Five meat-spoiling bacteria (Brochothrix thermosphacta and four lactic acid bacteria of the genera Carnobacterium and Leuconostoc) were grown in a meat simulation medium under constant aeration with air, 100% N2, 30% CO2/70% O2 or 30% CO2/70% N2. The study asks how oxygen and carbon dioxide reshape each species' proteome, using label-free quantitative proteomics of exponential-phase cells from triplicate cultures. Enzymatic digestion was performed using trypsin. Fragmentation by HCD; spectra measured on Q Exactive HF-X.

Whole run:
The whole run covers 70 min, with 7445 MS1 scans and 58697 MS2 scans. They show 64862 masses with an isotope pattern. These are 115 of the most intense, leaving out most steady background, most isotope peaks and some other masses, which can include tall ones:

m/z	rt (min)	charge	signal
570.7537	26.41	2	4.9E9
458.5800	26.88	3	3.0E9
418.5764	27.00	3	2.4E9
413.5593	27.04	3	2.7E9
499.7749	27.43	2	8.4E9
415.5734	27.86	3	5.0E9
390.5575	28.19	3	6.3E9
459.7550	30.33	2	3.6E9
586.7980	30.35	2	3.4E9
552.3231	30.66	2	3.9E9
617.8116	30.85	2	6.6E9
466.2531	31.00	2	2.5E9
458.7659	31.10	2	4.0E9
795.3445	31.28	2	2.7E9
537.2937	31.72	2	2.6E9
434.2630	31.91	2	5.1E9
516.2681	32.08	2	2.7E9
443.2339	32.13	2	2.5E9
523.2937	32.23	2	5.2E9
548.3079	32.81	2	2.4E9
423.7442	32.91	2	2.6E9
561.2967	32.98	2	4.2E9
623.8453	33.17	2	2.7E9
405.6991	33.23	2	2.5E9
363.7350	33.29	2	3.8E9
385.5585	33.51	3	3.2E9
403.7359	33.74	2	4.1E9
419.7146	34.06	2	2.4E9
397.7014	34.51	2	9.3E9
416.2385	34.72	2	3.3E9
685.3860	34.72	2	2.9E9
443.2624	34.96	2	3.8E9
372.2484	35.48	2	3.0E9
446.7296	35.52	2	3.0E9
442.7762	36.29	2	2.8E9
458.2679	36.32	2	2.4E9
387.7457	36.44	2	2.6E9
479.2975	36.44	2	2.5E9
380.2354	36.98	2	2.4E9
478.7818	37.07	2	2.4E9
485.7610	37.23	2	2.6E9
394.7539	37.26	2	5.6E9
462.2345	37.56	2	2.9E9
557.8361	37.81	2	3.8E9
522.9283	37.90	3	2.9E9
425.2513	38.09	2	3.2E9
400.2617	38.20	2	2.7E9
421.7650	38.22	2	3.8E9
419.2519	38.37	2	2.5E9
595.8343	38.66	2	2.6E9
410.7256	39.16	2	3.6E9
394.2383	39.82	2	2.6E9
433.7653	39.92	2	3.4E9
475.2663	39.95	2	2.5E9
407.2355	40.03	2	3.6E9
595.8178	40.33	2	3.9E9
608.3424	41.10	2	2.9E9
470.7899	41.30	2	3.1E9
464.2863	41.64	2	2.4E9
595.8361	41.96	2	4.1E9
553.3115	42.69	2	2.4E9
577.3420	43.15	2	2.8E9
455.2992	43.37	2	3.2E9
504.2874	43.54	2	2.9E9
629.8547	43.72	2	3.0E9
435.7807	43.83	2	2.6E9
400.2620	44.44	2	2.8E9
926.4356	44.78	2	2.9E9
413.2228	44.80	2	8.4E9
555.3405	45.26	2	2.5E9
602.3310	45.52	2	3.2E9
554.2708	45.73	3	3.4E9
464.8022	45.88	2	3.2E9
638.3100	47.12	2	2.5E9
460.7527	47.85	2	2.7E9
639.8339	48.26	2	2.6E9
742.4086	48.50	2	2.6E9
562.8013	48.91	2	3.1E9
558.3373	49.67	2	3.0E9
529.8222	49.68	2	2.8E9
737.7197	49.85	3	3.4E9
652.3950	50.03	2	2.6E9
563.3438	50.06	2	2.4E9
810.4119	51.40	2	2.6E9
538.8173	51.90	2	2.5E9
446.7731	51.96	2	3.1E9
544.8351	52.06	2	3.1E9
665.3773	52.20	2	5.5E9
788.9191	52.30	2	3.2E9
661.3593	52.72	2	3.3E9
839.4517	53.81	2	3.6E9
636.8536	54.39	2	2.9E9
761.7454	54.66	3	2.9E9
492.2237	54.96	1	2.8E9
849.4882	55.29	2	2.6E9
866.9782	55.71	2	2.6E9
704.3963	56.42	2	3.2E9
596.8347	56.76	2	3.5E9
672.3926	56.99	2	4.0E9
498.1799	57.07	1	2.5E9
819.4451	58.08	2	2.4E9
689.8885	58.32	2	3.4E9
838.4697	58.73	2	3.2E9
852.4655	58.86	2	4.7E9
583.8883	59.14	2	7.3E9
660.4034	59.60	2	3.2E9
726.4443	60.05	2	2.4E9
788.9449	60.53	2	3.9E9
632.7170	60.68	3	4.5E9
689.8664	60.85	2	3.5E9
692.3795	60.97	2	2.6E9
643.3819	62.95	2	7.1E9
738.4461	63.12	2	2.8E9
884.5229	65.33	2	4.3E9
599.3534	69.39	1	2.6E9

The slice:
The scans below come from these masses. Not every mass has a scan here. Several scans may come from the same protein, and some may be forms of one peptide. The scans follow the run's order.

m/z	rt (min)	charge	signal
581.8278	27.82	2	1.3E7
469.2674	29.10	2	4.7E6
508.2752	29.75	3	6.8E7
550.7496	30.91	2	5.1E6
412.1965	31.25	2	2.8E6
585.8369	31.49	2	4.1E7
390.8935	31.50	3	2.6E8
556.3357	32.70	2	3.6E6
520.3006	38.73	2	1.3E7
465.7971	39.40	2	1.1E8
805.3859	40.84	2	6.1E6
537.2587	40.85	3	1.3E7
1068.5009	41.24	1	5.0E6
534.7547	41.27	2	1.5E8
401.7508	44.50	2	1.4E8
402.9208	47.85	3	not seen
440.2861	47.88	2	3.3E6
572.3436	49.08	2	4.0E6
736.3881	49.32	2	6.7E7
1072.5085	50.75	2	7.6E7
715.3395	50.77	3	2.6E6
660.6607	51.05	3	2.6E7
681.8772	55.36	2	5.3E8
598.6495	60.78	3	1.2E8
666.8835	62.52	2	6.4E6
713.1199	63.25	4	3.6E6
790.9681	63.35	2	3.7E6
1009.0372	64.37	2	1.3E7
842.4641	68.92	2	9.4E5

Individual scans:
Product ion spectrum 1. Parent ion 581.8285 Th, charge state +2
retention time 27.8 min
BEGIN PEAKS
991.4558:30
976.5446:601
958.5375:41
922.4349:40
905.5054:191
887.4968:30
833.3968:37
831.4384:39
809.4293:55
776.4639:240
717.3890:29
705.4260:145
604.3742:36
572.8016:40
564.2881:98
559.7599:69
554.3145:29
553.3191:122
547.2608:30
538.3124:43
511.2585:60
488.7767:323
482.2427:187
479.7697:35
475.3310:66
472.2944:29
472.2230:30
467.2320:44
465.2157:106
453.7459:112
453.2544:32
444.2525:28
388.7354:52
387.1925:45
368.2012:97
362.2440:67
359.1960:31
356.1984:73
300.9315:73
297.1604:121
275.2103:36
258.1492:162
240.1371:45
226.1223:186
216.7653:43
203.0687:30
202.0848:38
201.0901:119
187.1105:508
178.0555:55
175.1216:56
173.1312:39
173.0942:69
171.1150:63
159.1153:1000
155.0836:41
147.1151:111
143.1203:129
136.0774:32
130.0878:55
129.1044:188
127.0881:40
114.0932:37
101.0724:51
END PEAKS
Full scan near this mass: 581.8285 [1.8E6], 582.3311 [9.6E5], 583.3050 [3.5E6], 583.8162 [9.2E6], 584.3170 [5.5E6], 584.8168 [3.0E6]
Putative IDs:
1) KEEQLSSLTK, probability 0.70
2) KEEMQLTRK, probability 0.15
Different peptides fit this precursor.
Fragment annotation for the first candidate: 147.1151 (y1); 776.4639 (y7); 388.7354 (y7(2+)); 905.5054 (y8); 453.2544 (y8(2+)); 258.1492 (b2); 387.1925 (b3); 129.1044 (y1-H2O); 130.0878 (y1-NH3); 887.4968 (y8-H2O); 444.2525 (y8-H2O(2+)); 240.1371 (b2-H2O); 359.1960 (a3); 101.0724 (Q immonium)

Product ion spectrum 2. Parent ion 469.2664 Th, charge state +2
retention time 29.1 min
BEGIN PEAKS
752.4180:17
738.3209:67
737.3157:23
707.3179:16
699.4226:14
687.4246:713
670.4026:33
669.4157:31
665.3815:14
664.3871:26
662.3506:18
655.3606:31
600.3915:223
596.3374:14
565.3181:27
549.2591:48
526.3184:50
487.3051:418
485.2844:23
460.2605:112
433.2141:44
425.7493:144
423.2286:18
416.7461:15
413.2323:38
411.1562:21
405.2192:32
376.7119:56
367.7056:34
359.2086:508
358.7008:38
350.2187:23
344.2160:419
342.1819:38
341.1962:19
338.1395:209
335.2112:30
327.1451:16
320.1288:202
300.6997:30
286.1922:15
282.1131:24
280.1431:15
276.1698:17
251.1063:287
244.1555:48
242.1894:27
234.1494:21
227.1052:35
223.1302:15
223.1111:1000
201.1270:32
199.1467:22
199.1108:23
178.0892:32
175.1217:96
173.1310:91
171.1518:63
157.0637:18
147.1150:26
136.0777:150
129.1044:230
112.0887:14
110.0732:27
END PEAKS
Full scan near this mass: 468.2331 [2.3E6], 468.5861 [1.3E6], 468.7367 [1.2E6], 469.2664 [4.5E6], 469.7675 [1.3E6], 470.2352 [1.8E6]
Putative IDs:
1) SYSIKPSR, probability 0.99
Fragment annotation: 175.1217 (y1); 359.2086 (y3); 487.3051 (y4); 244.1555 (y4(2+)); 600.3915 (y5); 300.6997 (y5(2+)); 687.4246 (y6); 344.2160 (y6(2+)); 425.7493 (y7(2+)); 251.1063 (b2); 338.1395 (b3); 341.1962 (y3-H2O); 342.1819 (y3-NH3); 669.4157 (y6-H2O); 670.4026 (y6-NH3); 335.2112 (y6-H2O(2+)); 416.7461 (y7-H2O(2+)); 320.1288 (b3-H2O); 433.2141 (b4-H2O); 223.1111 (a2); 460.2605 (parent-H2O(2+)); 173.1310 (int SI-CO); 201.1270 (int SI); 242.1894 (int IK); 112.0887 (R-NH3 immonium); 136.0777 (Y immonium)

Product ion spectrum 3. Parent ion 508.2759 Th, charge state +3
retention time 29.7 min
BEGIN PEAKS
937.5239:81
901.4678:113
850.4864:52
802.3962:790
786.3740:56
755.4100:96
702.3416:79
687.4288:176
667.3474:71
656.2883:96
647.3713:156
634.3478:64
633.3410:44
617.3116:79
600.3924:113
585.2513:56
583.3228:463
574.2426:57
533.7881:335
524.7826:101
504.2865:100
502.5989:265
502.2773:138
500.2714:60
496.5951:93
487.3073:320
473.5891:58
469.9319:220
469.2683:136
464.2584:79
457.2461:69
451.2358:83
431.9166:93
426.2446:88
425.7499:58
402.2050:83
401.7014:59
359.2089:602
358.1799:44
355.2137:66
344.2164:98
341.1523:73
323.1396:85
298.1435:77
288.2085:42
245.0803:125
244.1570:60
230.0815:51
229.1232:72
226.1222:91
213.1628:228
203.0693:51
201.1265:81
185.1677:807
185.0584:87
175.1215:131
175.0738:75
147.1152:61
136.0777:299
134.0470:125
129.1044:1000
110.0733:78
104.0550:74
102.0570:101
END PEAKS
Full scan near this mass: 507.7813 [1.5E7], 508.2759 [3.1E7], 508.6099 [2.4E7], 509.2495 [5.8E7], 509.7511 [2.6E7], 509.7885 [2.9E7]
Against scan 2, the neutral mass is about 585.29 Da heavier. Shared peaks include scan 2's y1, y3, y4, y4(2+), y5, y6, y6(2+) and y7(2+).
Putative IDs:
1) DNKVESYSIKPSR, probability 0.99
Fragment annotation: 175.1215 (y1); 359.2089 (y3); 487.3073 (y4); 244.1570 (y4(2+)); 600.3924 (y5); 687.4288 (y6); 344.2164 (y6(2+)); 850.4864 (y7); 425.7499 (y7(2+)); 937.5239 (y8); 469.2683 (y8(2+)); 533.7881 (y9(2+)); 583.3228 (y10(2+)); 647.3713 (y11(2+)); 431.9166 (y11(3+)); 469.9319 (y12(3+)); 230.0815 (b2); 358.1799 (b3); 457.2461 (b4); 524.7826 (y9-H2O(2+)); 341.1523 (b3-NH3); 502.5989 (parent-NH3(3+)); 102.0570 (E immonium); 136.0777 (Y immonium)

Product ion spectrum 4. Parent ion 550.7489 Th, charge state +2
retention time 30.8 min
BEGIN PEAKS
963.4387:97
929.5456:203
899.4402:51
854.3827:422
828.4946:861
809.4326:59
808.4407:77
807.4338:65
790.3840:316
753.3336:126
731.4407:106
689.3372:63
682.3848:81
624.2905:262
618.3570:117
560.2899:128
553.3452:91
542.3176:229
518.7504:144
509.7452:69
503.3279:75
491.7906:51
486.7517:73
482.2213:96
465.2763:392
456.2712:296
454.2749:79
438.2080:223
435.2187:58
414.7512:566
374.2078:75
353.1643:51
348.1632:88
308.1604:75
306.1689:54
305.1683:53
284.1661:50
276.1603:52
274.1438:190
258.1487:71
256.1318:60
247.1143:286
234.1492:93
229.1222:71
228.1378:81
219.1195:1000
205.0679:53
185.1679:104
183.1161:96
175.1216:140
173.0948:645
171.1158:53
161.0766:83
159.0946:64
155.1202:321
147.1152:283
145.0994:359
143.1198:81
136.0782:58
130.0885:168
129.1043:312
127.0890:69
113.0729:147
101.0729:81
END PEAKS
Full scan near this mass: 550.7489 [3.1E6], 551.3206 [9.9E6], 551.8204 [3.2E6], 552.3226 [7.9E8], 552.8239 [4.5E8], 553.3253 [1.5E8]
Putative IDs:
1) M(+15.99)VTEWGM(+15.99)SK, probability 0.99
Fragment annotation: 147.1152 (y1); 234.1492 (y2); 438.2080 (y4); 624.2905 (y5); 753.3336 (y6); 854.3827 (y7); 247.1143 (b2); 348.1632 (b3); 129.1043 (y1-H2O); 130.0885 (y1-NH3); 374.2078 (y4-CH4SO); 560.2899 (y5-CH4SO); 689.3372 (y6-CH4SO); 790.3840 (y7-CH4SO); 183.1161 (b2-CH4SO); 284.1661 (b3-CH4SO); 219.1195 (a2); 518.7504 (parent-CH4SO(2+)); 159.0946 (W immonium)

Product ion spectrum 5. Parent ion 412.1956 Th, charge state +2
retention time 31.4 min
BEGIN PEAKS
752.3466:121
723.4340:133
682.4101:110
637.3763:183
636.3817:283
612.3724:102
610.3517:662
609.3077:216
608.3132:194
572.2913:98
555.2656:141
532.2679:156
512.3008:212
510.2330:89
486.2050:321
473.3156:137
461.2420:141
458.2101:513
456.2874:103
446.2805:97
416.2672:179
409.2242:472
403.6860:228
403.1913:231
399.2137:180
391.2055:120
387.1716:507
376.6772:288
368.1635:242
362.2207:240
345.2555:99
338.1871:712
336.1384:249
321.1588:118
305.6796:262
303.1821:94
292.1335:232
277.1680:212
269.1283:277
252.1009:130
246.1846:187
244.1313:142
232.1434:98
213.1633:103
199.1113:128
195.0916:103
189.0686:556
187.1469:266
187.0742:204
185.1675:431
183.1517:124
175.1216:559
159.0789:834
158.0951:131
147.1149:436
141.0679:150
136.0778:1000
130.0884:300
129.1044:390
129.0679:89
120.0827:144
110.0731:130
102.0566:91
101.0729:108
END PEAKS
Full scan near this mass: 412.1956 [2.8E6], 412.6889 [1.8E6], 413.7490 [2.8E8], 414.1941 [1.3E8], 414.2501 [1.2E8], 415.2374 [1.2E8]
Putative IDs:
1) AT(-18.01)EMAYR, probability 0.55
2) ATE(-18.01)MAYR, probability 0.35
Same sequence; the site is what is uncertain.
Fragment annotation for the first candidate: 175.1216 (y1); 338.1871 (y2); 409.2242 (y3); 752.3466 (y6); 376.6772 (y6(2+)); 486.2050 (b5); 158.0951 (y1-NH3); 321.1588 (y2-NH3); 368.1635 (y6-NH3(2+)); 458.2101 (a5); 403.1913 (parent-H2O(2+)); 403.6860 (parent-NH3(2+)); 102.0566 (E immonium); 136.0778 (Y immonium)

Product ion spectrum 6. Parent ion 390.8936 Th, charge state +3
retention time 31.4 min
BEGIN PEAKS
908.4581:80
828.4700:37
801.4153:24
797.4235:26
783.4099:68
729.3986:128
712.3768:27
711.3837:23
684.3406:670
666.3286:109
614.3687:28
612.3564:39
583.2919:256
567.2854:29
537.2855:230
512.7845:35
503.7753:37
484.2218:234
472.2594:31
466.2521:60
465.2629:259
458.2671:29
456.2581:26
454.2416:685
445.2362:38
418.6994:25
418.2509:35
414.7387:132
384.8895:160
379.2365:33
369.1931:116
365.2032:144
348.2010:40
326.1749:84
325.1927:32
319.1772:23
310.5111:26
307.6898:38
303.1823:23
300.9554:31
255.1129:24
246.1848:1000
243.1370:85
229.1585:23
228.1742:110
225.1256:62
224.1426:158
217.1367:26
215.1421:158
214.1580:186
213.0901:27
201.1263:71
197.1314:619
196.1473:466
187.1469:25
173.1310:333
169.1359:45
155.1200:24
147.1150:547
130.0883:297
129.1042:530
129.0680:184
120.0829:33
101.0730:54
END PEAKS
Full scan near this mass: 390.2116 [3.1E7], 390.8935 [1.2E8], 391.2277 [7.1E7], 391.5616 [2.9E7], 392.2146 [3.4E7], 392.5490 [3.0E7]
Putative IDs:
1) QITVDRPDVK, probability 0.99
Fragment annotation: 147.1150 (y1); 246.1848 (y2); 458.2671 (y4); 614.3687 (y5); 307.6898 (y5(2+)); 729.3986 (y6); 365.2032 (y6(2+)); 828.4700 (y7); 414.7387 (y7(2+)); 465.2629 (y8(2+)); 310.5111 (y8(3+)); 512.7845 (b9(2+)); 129.1042 (y1-H2O); 130.0883 (y1-NH3); 228.1742 (y2-H2O); 229.1585 (y2-NH3); 711.3837 (y6-H2O); 712.3768 (y6-NH3); 456.2581 (y8-H2O(2+)); 224.1426 (b2-H2O); 225.1256 (b2-NH3); 325.1927 (b3-H2O); 326.1749 (b3-NH3); 348.2010 (b6-H2O(2+)); 908.4581 (b8-NH3); 454.2416 (b8-H2O(2+)); 503.7753 (b9-H2O(2+)); 101.0730 (a1); 214.1580 (a2); 384.8895 (parent-H2O(3+)); 173.1310 (int TV-CO); 187.1469 (int IT-CO); 197.1314 (int IT-H2O); 201.1263 (int TV); 213.0901 (int PD); 215.1421 (int IT); 369.1931 (int DRP); 472.2594 (int TVDR); 484.2218 (int DRPD)

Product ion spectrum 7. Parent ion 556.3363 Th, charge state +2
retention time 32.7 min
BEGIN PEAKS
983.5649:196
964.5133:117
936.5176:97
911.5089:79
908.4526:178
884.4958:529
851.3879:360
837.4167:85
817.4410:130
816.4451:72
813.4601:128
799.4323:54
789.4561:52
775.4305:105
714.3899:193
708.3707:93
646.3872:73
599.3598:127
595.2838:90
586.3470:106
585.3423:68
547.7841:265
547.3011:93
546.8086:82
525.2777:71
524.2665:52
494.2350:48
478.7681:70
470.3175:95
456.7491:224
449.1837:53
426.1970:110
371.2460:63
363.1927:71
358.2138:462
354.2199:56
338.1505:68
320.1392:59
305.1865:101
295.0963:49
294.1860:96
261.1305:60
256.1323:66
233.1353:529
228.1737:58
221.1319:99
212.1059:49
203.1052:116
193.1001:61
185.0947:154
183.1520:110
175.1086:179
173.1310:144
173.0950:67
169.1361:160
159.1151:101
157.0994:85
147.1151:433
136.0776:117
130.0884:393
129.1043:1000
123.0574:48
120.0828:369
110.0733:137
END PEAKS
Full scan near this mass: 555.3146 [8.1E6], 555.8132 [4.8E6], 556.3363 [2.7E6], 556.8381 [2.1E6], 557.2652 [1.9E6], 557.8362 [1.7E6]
Putative IDs:
1) KVAVDEVPVR, probability 0.90
Fragment annotation: 371.2460 (y3); 470.3175 (y4); 599.3598 (y5); 714.3899 (y6); 813.4601 (y7); 884.4958 (y8); 983.5649 (y9); 228.1737 (b2); 354.2199 (y3-NH3)
Probably co-isolated: TTAELTMSEK (2+), giving 147.1151 (y1); 203.1052 (b2); 363.1927 (y3); 494.2350 (y4); 595.2838 (y5); 708.3707 (y6); 837.4167 (y7); 908.4526 (y8)

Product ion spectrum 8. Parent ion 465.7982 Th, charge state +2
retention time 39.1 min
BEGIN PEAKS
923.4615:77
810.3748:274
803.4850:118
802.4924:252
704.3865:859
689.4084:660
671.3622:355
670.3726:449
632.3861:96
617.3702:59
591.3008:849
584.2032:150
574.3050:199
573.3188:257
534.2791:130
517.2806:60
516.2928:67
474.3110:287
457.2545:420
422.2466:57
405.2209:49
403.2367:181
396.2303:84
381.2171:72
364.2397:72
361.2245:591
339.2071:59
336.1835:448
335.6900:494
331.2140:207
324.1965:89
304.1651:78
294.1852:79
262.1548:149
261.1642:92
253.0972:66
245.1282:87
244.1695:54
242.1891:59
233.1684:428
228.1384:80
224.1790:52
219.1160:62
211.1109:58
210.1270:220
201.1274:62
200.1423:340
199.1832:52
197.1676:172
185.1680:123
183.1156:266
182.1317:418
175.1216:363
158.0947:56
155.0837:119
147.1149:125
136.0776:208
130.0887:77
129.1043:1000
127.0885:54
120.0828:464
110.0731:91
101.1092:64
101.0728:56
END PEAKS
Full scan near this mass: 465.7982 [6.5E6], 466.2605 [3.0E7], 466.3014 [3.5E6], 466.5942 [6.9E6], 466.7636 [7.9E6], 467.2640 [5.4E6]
Putative IDs:
1) KIGPLQFK, probability 0.90
Fragment annotation: 147.1149 (y1); 294.1852 (y2); 422.2466 (y3); 632.3861 (y5); 689.4084 (y6); 802.4924 (y7); 242.1891 (b2); 129.1043 (y1-H2O); 130.0887 (y1-NH3); 405.2209 (y3-NH3); 224.1790 (b2-H2O); 101.1092 (a1); 101.0728 (Q immonium); 120.0828 (F immonium)
Probably co-isolated: IIHDESDLIVSR (3+), giving 175.1216 (y1); 262.1548 (y2); 361.2245 (y3); 364.2397 (b3); 474.3110 (y4); 810.3748 (b7); 923.4615 (b8)

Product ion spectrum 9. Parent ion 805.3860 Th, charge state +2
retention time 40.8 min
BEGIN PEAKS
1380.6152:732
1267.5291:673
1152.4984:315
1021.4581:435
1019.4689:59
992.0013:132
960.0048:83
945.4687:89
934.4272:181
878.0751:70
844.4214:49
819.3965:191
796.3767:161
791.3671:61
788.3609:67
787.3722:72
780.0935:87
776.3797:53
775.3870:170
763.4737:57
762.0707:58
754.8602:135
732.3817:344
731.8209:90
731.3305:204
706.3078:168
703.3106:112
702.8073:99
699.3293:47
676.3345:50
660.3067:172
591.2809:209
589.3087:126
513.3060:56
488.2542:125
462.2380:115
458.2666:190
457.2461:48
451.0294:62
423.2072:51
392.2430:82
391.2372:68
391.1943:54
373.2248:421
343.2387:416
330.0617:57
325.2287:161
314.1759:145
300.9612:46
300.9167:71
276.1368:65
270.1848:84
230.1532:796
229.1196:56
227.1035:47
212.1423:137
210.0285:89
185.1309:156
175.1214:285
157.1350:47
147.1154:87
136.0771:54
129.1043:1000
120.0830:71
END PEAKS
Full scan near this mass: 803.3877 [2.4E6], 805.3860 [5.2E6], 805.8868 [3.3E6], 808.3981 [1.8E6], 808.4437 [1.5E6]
Putative IDs:
1) TKIDMSDIDEATDR, probability 0.99
Fragment annotation: 175.1214 (y1); 462.2380 (y4); 591.2809 (y5); 706.3078 (y6); 819.3965 (y7); 934.4272 (y8); 1021.4581 (y9); 1152.4984 (y10); 1267.5291 (y11); 1380.6152 (y12); 754.8602 (y13(2+)); 230.1532 (b2); 343.2387 (b3); 458.2666 (b4); 589.3087 (b5); 791.3671 (b7); 212.1423 (b2-H2O); 325.2287 (b3-H2O); 796.3767 (parent-H2O(2+)); 229.1196 (int ID)

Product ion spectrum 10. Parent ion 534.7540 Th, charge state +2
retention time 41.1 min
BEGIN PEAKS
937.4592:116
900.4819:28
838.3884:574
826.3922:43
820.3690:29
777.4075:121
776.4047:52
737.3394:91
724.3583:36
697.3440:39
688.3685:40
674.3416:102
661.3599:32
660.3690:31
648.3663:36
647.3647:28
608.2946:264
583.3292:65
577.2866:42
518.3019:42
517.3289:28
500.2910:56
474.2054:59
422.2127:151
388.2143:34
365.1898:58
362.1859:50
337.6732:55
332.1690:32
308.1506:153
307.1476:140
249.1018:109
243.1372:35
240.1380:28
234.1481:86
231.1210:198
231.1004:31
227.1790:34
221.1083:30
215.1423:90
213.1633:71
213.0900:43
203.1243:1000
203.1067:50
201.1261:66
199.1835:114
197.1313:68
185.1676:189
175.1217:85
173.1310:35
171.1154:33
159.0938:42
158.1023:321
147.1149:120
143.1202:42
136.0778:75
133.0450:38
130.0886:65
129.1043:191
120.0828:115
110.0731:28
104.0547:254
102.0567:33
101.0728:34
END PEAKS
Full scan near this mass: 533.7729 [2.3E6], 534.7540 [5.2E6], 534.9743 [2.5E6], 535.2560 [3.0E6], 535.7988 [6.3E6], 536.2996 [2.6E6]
Putative IDs:
1) MVTEWGMSK, probability 0.99
Fragment annotation: 147.1149 (y1); 234.1481 (y2); 365.1898 (y3); 422.2127 (y4); 608.2946 (y5); 737.3394 (y6); 838.3884 (y7); 937.4592 (y8); 231.1210 (b2); 332.1690 (b3); 129.1043 (y1-H2O); 130.0886 (y1-NH3); 203.1243 (a2); 173.1310 (int VT-CO); 201.1261 (int VT); 203.1067 (int TE-CO); 213.0900 (int TE-H2O); 231.1004 (int TE); 474.2054 (int TEWG); 102.0567 (E immonium); 104.0547 (M immonium); 159.0938 (W immonium)

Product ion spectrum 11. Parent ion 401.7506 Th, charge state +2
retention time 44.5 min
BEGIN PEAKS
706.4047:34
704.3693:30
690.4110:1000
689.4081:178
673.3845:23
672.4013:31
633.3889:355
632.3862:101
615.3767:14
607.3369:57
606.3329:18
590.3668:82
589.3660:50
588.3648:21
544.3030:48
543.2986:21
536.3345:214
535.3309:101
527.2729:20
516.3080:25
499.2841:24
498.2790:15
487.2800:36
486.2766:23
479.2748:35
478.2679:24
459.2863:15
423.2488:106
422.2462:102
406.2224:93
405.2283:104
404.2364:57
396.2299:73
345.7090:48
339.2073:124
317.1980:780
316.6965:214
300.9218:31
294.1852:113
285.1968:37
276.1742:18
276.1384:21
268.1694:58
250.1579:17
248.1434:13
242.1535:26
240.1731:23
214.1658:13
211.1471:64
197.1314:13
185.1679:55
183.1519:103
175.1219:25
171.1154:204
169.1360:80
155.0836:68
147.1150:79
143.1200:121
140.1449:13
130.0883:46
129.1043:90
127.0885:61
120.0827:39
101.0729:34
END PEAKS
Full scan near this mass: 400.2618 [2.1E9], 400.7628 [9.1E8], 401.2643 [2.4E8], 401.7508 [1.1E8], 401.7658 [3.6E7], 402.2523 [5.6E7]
Compared with scan 8, this peptide measures about 128.10 Da lighter. Shared peaks include that scan's y1, y2, y3, y5 and y6.
Putative IDs:
1) IGPLQFK, probability 0.99
Fragment annotation: 147.1150 (y1); 294.1852 (y2); 422.2462 (y3); 535.3309 (y4); 632.3862 (y5); 316.6965 (y5(2+)); 689.4081 (y6); 171.1154 (b2); 268.1694 (b3); 129.1043 (y1-H2O); 130.0883 (y1-NH3); 276.1742 (y2-H2O); 404.2364 (y3-H2O); 250.1579 (b3-H2O); 143.1200 (a2); 240.1731 (a3); 339.2073 (int PLQ); 396.2299 (int GPLQ); 486.2766 (int PLQF); 101.0729 (Q immonium); 120.0827 (F immonium)

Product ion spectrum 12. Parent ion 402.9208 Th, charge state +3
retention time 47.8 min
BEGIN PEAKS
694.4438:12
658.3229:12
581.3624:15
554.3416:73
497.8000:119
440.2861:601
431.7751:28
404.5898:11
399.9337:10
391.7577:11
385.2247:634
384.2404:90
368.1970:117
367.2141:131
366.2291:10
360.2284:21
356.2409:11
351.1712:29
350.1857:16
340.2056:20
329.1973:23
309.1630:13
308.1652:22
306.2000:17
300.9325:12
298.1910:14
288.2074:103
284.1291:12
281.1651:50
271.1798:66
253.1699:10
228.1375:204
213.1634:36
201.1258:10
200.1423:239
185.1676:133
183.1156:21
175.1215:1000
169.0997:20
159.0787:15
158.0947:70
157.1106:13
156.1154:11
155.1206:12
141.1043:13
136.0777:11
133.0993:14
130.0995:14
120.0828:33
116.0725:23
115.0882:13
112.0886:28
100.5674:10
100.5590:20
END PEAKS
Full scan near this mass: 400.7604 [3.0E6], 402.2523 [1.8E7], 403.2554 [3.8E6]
Putative IDs:
1) VLDPALLRPGR, probability 0.99
Fragment annotation: 175.1215 (y1); 329.1973 (y3); 356.2409 (y6(2+)); 391.7577 (y7(2+)); 440.2861 (y8(2+)); 497.8000 (y9(2+)); 554.3416 (y10(2+)); 213.1634 (b2); 157.1106 (y1-H2O); 158.0947 (y1-NH3); 581.3624 (y5-NH3); 694.4438 (y6-NH3); 431.7751 (y8-NH3(2+)); 185.1676 (a2); 141.1043 (int PA-CO); 169.0997 (int PA); 284.1291 (int DPA); 112.0886 (R-NH3 immonium)

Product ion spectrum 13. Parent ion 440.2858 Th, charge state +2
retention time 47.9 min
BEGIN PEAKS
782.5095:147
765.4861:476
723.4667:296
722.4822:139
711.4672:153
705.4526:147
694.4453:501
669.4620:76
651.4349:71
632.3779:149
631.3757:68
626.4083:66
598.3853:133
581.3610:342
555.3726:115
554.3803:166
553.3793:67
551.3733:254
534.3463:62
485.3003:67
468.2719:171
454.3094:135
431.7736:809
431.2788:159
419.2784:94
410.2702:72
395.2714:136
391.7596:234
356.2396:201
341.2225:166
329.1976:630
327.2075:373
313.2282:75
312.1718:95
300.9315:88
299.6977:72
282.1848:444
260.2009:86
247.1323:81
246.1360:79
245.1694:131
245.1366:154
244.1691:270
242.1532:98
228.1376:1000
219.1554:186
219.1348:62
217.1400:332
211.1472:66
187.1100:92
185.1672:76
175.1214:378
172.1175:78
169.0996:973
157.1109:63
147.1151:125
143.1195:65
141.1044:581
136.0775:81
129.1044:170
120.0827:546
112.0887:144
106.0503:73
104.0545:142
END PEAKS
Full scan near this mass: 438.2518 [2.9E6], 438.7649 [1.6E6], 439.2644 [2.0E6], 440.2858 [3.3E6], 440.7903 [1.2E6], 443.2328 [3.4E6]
Relative to scan 12, the neutral mass is about 327.18 Da lighter. Recurring here: that scan's y1, y3, y6(2+) and y7(2+).
Putative IDs:
1) PALLRPGR, probability 0.99
Fragment annotation: 175.1214 (y1); 329.1976 (y3); 485.3003 (y4); 598.3853 (y5); 299.6977 (y5(2+)); 711.4672 (y6); 356.2396 (y6(2+)); 782.5095 (y7); 391.7596 (y7(2+)); 169.0996 (b2); 282.1848 (b3); 395.2714 (b4); 551.3733 (b5); 705.4526 (b7); 157.1109 (y1-H2O); 312.1718 (y3-NH3); 468.2719 (y4-NH3); 581.3610 (y5-NH3); 694.4453 (y6-NH3); 765.4861 (y7-NH3); 534.3463 (b5-NH3); 141.1044 (a2); 431.2788 (parent-H2O(2+)); 431.7736 (parent-NH3(2+)); 112.0887 (R-NH3 immonium)

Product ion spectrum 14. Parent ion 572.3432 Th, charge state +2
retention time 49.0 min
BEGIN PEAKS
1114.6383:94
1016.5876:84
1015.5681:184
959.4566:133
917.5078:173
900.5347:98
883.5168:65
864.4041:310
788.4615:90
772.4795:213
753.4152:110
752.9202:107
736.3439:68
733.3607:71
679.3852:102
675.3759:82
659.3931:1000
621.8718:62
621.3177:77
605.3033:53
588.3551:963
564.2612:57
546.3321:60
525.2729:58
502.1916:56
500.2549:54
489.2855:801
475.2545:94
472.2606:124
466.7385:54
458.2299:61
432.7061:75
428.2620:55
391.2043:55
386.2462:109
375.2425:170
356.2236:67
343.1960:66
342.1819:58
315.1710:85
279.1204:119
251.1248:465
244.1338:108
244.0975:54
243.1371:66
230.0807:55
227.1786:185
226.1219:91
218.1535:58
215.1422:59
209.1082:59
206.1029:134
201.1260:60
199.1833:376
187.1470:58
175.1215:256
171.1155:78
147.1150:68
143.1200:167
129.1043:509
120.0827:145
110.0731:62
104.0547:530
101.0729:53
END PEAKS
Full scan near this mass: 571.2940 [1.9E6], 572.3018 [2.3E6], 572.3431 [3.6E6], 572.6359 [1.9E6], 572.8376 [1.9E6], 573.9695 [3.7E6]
Putative IDs:
1) LLEIETLNAK, probability 0.90
Fragment annotation: 147.1150 (y1); 218.1535 (y2); 546.3321 (y5); 675.3759 (y6); 788.4615 (y7); 917.5078 (y8); 227.1786 (b2); 356.2236 (b3); 129.1043 (y1-H2O); 201.1260 (y2-NH3); 315.1710 (y3-NH3); 199.1833 (a2)

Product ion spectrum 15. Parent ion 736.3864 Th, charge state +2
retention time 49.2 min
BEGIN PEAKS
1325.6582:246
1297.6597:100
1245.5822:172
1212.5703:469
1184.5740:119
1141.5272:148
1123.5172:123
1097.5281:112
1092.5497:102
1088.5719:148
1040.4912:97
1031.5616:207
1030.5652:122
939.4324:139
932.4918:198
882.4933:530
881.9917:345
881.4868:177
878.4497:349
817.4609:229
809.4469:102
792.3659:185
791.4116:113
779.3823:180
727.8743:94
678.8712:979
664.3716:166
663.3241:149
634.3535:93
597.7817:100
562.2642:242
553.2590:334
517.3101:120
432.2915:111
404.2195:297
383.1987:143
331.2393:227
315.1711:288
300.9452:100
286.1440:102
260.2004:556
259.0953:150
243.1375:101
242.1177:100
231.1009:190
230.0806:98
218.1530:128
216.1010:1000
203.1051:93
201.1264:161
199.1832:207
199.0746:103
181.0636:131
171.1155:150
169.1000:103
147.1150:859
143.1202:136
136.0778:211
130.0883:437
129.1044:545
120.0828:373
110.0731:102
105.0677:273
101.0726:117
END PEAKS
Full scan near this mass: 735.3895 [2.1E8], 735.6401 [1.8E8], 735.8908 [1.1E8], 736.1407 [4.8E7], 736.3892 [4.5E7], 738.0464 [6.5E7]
Putative IDs:
1) DIRYDEFTTALK, probability 0.99
Fragment annotation: 147.1150 (y1); 260.2004 (y2); 331.2393 (y3); 432.2915 (y4); 809.4469 (y7); 678.8712 (y11(2+)); 792.3659 (b6); 939.4324 (b7); 1040.4912 (b8); 1141.5272 (b9); 1212.5703 (b10); 1325.6582 (b11); 663.3241 (b11(2+)); 129.1044 (y1-H2O); 130.0883 (y1-NH3); 1123.5172 (b9-H2O); 562.2642 (b9-H2O(2+)); 597.7817 (b10-H2O(2+)); 201.1264 (a2); 1184.5740 (a10); 1297.6597 (a11); 727.8743 (parent-NH3(2+)); 120.0828 (F immonium); 136.0778 (Y immonium)

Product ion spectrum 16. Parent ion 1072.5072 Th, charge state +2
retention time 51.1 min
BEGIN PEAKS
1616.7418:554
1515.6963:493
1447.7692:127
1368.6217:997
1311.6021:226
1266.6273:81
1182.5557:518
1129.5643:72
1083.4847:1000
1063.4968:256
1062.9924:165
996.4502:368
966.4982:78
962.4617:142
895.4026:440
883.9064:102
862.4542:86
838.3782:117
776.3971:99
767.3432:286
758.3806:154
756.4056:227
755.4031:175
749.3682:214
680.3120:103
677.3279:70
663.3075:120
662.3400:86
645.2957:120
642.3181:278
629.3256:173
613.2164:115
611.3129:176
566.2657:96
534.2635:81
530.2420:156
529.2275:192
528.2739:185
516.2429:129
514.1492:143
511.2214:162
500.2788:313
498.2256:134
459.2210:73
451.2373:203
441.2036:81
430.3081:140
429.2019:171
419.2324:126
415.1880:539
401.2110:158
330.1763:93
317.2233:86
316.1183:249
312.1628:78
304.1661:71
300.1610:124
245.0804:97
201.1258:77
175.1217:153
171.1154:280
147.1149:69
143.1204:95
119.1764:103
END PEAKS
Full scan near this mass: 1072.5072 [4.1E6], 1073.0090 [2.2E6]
Putative IDs:
1) VAEDITFGEVSTGASNDFER, probability 0.99
Fragment annotation: 175.1217 (y1); 304.1661 (y2); 451.2373 (y3); 566.2657 (y4); 680.3120 (y5); 767.3432 (y6); 838.3782 (y7); 895.4026 (y8); 996.4502 (y9); 1083.4847 (y10); 1182.5557 (y11); 1311.6021 (y12); 1368.6217 (y13); 1515.6963 (y14); 1616.7418 (y15); 171.1154 (b2); 300.1610 (b3); 415.1880 (b4); 528.2739 (b5); 629.3256 (b6); 776.3971 (b7); 962.4617 (b9); 611.3129 (b6-H2O); 758.3806 (b7-H2O); 143.1204 (a2); 500.2788 (a5); 1063.4968 (parent-H2O(2+)); 245.0804 (int ED); 316.1183 (int AED); 419.2324 (int ITFG); 429.2019 (int AEDI)

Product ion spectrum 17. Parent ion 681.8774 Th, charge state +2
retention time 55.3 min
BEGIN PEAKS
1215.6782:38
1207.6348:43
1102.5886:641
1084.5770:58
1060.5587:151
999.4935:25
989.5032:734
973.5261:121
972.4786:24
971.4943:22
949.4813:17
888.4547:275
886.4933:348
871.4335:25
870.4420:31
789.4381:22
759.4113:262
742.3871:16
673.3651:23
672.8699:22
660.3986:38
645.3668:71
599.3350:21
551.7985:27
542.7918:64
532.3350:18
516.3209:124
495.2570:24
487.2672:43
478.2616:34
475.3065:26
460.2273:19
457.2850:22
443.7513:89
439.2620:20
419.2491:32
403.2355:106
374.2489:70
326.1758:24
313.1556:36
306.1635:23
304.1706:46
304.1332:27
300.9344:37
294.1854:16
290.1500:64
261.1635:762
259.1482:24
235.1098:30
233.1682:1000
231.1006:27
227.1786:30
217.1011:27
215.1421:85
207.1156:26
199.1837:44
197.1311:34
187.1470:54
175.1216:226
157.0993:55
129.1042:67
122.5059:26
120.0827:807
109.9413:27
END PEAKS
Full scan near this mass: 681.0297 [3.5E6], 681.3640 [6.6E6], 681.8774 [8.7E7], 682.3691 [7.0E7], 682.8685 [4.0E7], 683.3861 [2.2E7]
Putative IDs:
1) FLLTENELLDR, probability 0.99
Fragment annotation: 175.1216 (y1); 290.1500 (y2); 403.2355 (y3); 516.3209 (y4); 645.3668 (y5); 759.4113 (y6); 888.4547 (y7); 989.5032 (y8); 495.2570 (y8(2+)); 1102.5886 (y9); 551.7985 (y9(2+)); 1215.6782 (y10); 261.1635 (b2); 374.2489 (b3); 742.3871 (y6-NH3); 870.4420 (y7-H2O); 871.4335 (y7-NH3); 971.4943 (y8-H2O); 972.4786 (y8-NH3); 1084.5770 (y9-H2O); 542.7918 (y9-H2O(2+)); 599.3350 (y10-H2O(2+)); 457.2850 (b4-H2O); 233.1682 (a2); 672.8699 (parent-H2O(2+)); 673.3651 (parent-NH3(2+)); 187.1470 (int LT-CO); 197.1311 (int LT-H2O); 199.1837 (int LL-CO); 215.1421 (int LT); 227.1786 (int LL); 231.1006 (int TE); 120.0827 (F immonium)

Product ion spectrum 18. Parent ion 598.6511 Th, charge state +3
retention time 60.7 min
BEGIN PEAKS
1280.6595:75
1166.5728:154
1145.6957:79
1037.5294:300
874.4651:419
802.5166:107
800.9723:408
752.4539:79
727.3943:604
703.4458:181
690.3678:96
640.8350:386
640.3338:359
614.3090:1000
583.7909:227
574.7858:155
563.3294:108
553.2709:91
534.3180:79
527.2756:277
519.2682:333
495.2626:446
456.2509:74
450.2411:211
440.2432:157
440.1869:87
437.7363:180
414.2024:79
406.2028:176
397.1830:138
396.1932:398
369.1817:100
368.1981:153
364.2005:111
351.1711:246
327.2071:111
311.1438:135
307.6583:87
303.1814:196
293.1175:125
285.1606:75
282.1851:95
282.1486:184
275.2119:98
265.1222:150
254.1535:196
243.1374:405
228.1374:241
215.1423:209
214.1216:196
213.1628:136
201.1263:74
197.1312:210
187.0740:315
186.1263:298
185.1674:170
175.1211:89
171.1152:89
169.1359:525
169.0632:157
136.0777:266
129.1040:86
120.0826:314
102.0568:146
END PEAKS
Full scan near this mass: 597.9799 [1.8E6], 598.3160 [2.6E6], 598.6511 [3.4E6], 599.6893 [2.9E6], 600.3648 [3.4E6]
Putative IDs: unassigned

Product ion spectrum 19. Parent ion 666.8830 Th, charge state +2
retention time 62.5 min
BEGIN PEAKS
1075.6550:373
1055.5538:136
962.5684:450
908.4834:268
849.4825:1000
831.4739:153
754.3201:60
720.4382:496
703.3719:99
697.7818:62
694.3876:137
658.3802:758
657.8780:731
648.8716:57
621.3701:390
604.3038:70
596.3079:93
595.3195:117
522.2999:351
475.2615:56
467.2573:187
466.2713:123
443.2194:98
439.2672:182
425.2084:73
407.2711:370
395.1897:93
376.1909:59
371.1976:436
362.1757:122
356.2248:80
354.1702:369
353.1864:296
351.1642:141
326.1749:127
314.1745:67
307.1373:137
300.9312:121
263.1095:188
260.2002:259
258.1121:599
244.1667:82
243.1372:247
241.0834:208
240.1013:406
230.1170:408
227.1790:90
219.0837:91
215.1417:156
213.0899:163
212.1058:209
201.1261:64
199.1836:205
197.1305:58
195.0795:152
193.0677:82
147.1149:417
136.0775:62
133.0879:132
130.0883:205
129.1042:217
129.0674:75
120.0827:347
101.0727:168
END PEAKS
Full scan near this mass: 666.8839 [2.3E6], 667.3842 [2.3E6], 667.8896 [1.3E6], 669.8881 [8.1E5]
Putative IDs:
1) QELIEVVDFLK, probability 0.99
Fragment annotation: 147.1149 (y1); 260.2002 (y2); 407.2711 (y3); 522.2999 (y4); 621.3701 (y5); 720.4382 (y6); 849.4825 (y7); 962.5684 (y8); 1075.6550 (y9); 258.1121 (b2); 371.1976 (b3); 129.1042 (y1-H2O); 130.0883 (y1-NH3); 831.4739 (y7-H2O); 240.1013 (b2-H2O); 241.0834 (b2-NH3); 353.1864 (b3-H2O); 354.1702 (b3-NH3); 466.2713 (b4-H2O); 467.2573 (b4-NH3); 595.3195 (b5-H2O); 694.3876 (b6-H2O); 908.4834 (b8-H2O); 1055.5538 (b9-H2O); 101.0727 (a1); 230.1170 (a2); 657.8780 (parent-H2O(2+)); 199.1836 (int LI-CO); 215.1417 (int EL-CO); 227.1790 (int LI); 243.1372 (int EL); 314.1745 (int VVD); 356.2248 (int ELI); 362.1757 (int VDF); 376.1909 (int DFL); 443.2194 (int EVVD); 475.2615 (int VDFL); 120.0827 (F immonium); 658.3802 (parent-H2O(2+) M+1)

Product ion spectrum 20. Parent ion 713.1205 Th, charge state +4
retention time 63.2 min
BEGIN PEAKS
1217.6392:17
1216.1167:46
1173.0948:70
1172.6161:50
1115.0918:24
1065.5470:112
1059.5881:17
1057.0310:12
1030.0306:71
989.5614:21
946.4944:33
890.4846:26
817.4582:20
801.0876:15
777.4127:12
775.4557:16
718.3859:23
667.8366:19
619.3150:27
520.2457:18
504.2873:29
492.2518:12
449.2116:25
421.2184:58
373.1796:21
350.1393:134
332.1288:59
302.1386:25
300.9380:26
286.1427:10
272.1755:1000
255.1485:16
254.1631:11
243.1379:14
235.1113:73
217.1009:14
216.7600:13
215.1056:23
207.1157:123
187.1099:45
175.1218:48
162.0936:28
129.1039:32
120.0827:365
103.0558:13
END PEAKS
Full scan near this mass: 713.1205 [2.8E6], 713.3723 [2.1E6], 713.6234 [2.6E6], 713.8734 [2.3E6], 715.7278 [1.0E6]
Putative IDs:
1) FSDVAGADEEKQELIEVVDFLKDPR, probability 0.90
Fragment annotation: 175.1218 (y1); 272.1755 (y2); 775.4557 (y6); 890.4846 (y7); 989.5614 (y8); 777.4127 (y20(3+)); 801.0876 (y21(3+)); 235.1113 (b2); 350.1393 (b3); 449.2116 (b4); 520.2457 (b5); 254.1631 (y2-H2O); 255.1485 (y2-NH3); 217.1009 (b2-H2O); 332.1288 (b3-H2O); 207.1157 (a2); 492.2518 (a5); 187.1099 (int DV-CO); 215.1056 (int DV); 243.1379 (int EL); 286.1427 (int DVA); 302.1386 (int SDV); 373.1796 (int SDVA); 504.2873 (int DFLK); 120.0827 (F immonium)

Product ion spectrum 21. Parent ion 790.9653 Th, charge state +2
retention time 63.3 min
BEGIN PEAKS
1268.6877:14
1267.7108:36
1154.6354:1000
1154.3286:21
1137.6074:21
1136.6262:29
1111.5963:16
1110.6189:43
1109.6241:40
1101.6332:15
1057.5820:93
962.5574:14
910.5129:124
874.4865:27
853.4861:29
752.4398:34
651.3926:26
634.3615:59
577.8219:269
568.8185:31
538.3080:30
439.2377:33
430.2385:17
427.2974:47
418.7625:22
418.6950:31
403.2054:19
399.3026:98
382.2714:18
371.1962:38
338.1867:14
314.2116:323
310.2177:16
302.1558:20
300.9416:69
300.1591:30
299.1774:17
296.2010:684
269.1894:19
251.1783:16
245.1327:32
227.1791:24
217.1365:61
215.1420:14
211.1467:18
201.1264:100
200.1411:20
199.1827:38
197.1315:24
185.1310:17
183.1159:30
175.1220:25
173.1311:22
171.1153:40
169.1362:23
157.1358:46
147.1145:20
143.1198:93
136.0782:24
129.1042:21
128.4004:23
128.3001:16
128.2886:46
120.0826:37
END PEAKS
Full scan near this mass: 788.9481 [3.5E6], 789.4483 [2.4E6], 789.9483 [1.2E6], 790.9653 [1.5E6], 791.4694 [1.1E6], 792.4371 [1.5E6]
Putative IDs:
1) LSLLPFGTTIVTYR, probability 0.99
Fragment annotation: 175.1220 (y1); 338.1867 (y2); 439.2377 (y3); 538.3080 (y4); 651.3926 (y5); 752.4398 (y6); 853.4861 (y7); 910.5129 (y8); 1057.5820 (y9); 1154.6354 (y10); 577.8219 (y10(2+)); 1267.7108 (y11); 634.3615 (y11(2+)); 201.1264 (b2); 314.2116 (b3); 427.2974 (b4); 1136.6262 (y10-H2O); 1137.6074 (y10-NH3); 568.8185 (y10-H2O(2+)); 183.1159 (b2-H2O); 296.2010 (b3-H2O); 173.1311 (a2); 399.3026 (a4); 197.1315 (int TI-H2O); 199.1827 (int LL-CO); 211.1467 (int LP); 215.1420 (int TI); 217.1365 (int PF-CO); 227.1791 (int LL); 245.1327 (int PF); 302.1558 (int PFG); 403.2054 (int PFGT); 120.0826 (F immonium); 136.0782 (Y immonium)

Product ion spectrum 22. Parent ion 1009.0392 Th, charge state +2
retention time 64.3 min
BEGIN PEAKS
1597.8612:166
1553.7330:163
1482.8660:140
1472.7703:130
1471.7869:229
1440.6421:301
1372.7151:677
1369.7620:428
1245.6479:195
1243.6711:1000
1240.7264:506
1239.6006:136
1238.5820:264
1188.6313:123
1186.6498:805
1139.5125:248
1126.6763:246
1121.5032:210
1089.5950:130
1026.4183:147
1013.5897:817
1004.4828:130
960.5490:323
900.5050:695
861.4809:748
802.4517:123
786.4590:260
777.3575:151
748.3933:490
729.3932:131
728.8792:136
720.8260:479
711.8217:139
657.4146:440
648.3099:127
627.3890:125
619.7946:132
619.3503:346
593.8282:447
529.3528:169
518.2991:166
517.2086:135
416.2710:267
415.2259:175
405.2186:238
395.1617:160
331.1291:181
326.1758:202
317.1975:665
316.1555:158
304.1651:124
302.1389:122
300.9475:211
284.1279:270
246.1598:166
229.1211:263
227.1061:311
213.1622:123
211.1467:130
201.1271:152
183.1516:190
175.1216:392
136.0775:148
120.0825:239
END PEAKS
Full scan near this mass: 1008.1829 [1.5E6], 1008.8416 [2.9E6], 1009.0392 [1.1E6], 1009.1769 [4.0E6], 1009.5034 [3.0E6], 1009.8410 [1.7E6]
Putative IDs:
1) GFSGADLENLLNEGALVAAR, probability 0.99
Fragment annotation: 175.1216 (y1); 246.1598 (y2); 317.1975 (y3); 416.2710 (y4); 529.3528 (y5); 657.4146 (y7); 786.4590 (y8); 900.5050 (y9); 1013.5897 (y10); 1126.6763 (y11); 1240.7264 (y12); 1369.7620 (y13); 648.3099 (b7); 777.3575 (b8); 1004.4828 (b10); 517.2086 (b6-H2O); 331.1291 (int SGAD); 120.0825 (F immonium)

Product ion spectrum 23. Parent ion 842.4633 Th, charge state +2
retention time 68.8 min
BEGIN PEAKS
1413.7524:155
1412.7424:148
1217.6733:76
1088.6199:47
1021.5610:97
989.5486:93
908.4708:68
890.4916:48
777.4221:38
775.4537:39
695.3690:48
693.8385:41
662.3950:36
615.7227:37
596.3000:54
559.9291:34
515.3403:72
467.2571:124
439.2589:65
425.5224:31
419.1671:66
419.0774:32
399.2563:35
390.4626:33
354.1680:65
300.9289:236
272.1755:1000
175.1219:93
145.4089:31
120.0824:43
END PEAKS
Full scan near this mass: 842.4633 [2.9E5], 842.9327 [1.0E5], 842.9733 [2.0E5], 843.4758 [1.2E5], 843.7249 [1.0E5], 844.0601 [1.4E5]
Relative to scan 20, this peptide measures about 1165.54 Da lighter. Shared peaks include that scan's y1, y2, y6, y7 and y8.
Putative IDs:
1) (-17.03)-QELIEVVDFLKDPR, probability 0.99
Fragment annotation: 175.1219 (y1); 272.1755 (y2); 775.4537 (y6); 890.4916 (y7); 989.5486 (y8); 1088.6199 (y9); 1217.6733 (y10); 354.1680 (b3); 467.2571 (b4); 596.3000 (b5); 695.3690 (b6); 1412.7424 (b12); 777.4221 (b7-NH3); 439.2589 (a4); 120.0824 (F immonium); 1413.7524 (b12 M+1)

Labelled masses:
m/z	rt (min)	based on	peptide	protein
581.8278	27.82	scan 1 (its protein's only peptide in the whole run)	KEEQLSSLTK (uncertain)	YhaN AAA domain-containing protein (A0A7Z8CYC6), if the peptide is right (rests on one peptide)
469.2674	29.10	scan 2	SYSIKPSR	ftsH
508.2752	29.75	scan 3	DNKVESYSIKPSR	ftsH
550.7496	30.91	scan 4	M(+15.99)VTEWGM(+15.99)SK	ftsH
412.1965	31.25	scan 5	AT(-18.01)EMAYR (site uncertain)	ftsH
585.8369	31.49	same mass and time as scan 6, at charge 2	QITVDRPDVK	ftsH
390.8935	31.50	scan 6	QITVDRPDVK	ftsH
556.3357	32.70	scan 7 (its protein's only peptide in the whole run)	KVAVDEVPVR	Uncharacterized protein (A0A1D2JWS9) (rests on one peptide)
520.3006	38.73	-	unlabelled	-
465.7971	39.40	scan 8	KIGPLQFK	ftsH
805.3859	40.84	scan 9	TKIDMSDIDEATDR	ftsH
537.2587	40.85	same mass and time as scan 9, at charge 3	TKIDMSDIDEATDR	ftsH
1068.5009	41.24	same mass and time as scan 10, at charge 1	MVTEWGMSK	ftsH
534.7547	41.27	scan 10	MVTEWGMSK	ftsH
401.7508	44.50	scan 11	IGPLQFK	ftsH
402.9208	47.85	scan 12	VLDPALLRPGR	ftsH
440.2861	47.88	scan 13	PALLRPGR	ftsH
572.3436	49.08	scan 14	LLEIETLNAK	ftsH
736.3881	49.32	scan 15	DIRYDEFTTALK	ftsH
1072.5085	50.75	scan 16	VAEDITFGEVSTGASNDFER	ftsH
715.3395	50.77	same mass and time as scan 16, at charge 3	VAEDITFGEVSTGASNDFER	ftsH
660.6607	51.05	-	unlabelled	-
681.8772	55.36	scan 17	FLLTENELLDR	ftsH
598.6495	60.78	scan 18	unlabelled	-
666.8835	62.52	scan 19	QELIEVVDFLK	ftsH
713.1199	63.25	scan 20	FSDVAGADEEKQELIEVVDFLKDPR	ftsH
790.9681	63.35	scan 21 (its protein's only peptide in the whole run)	LSLLPFGTTIVTYR	YccF family protein (A0A1D2LHJ2) (rests on one peptide)
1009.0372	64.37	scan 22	GFSGADLENLLNEGALVAAR	ftsH
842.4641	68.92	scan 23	(-17.03)-QELIEVVDFLKDPR	ftsH

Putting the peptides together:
- Scans 2, 3, 4, 5, 6, 8, 9, 10, 11, 12, 13, 14, 15, 16, 17, 19, 20, 22 and 23: 18 peptides of ATP-dependent zinc metalloprotease FtsH (ftsH, A0A1D2KGM4). These scans cover residues 34-58, 171-195, 322-332, 336-345, 375-394, 398-411, 475-485, 494-537 and 596-605 of its 676 residues.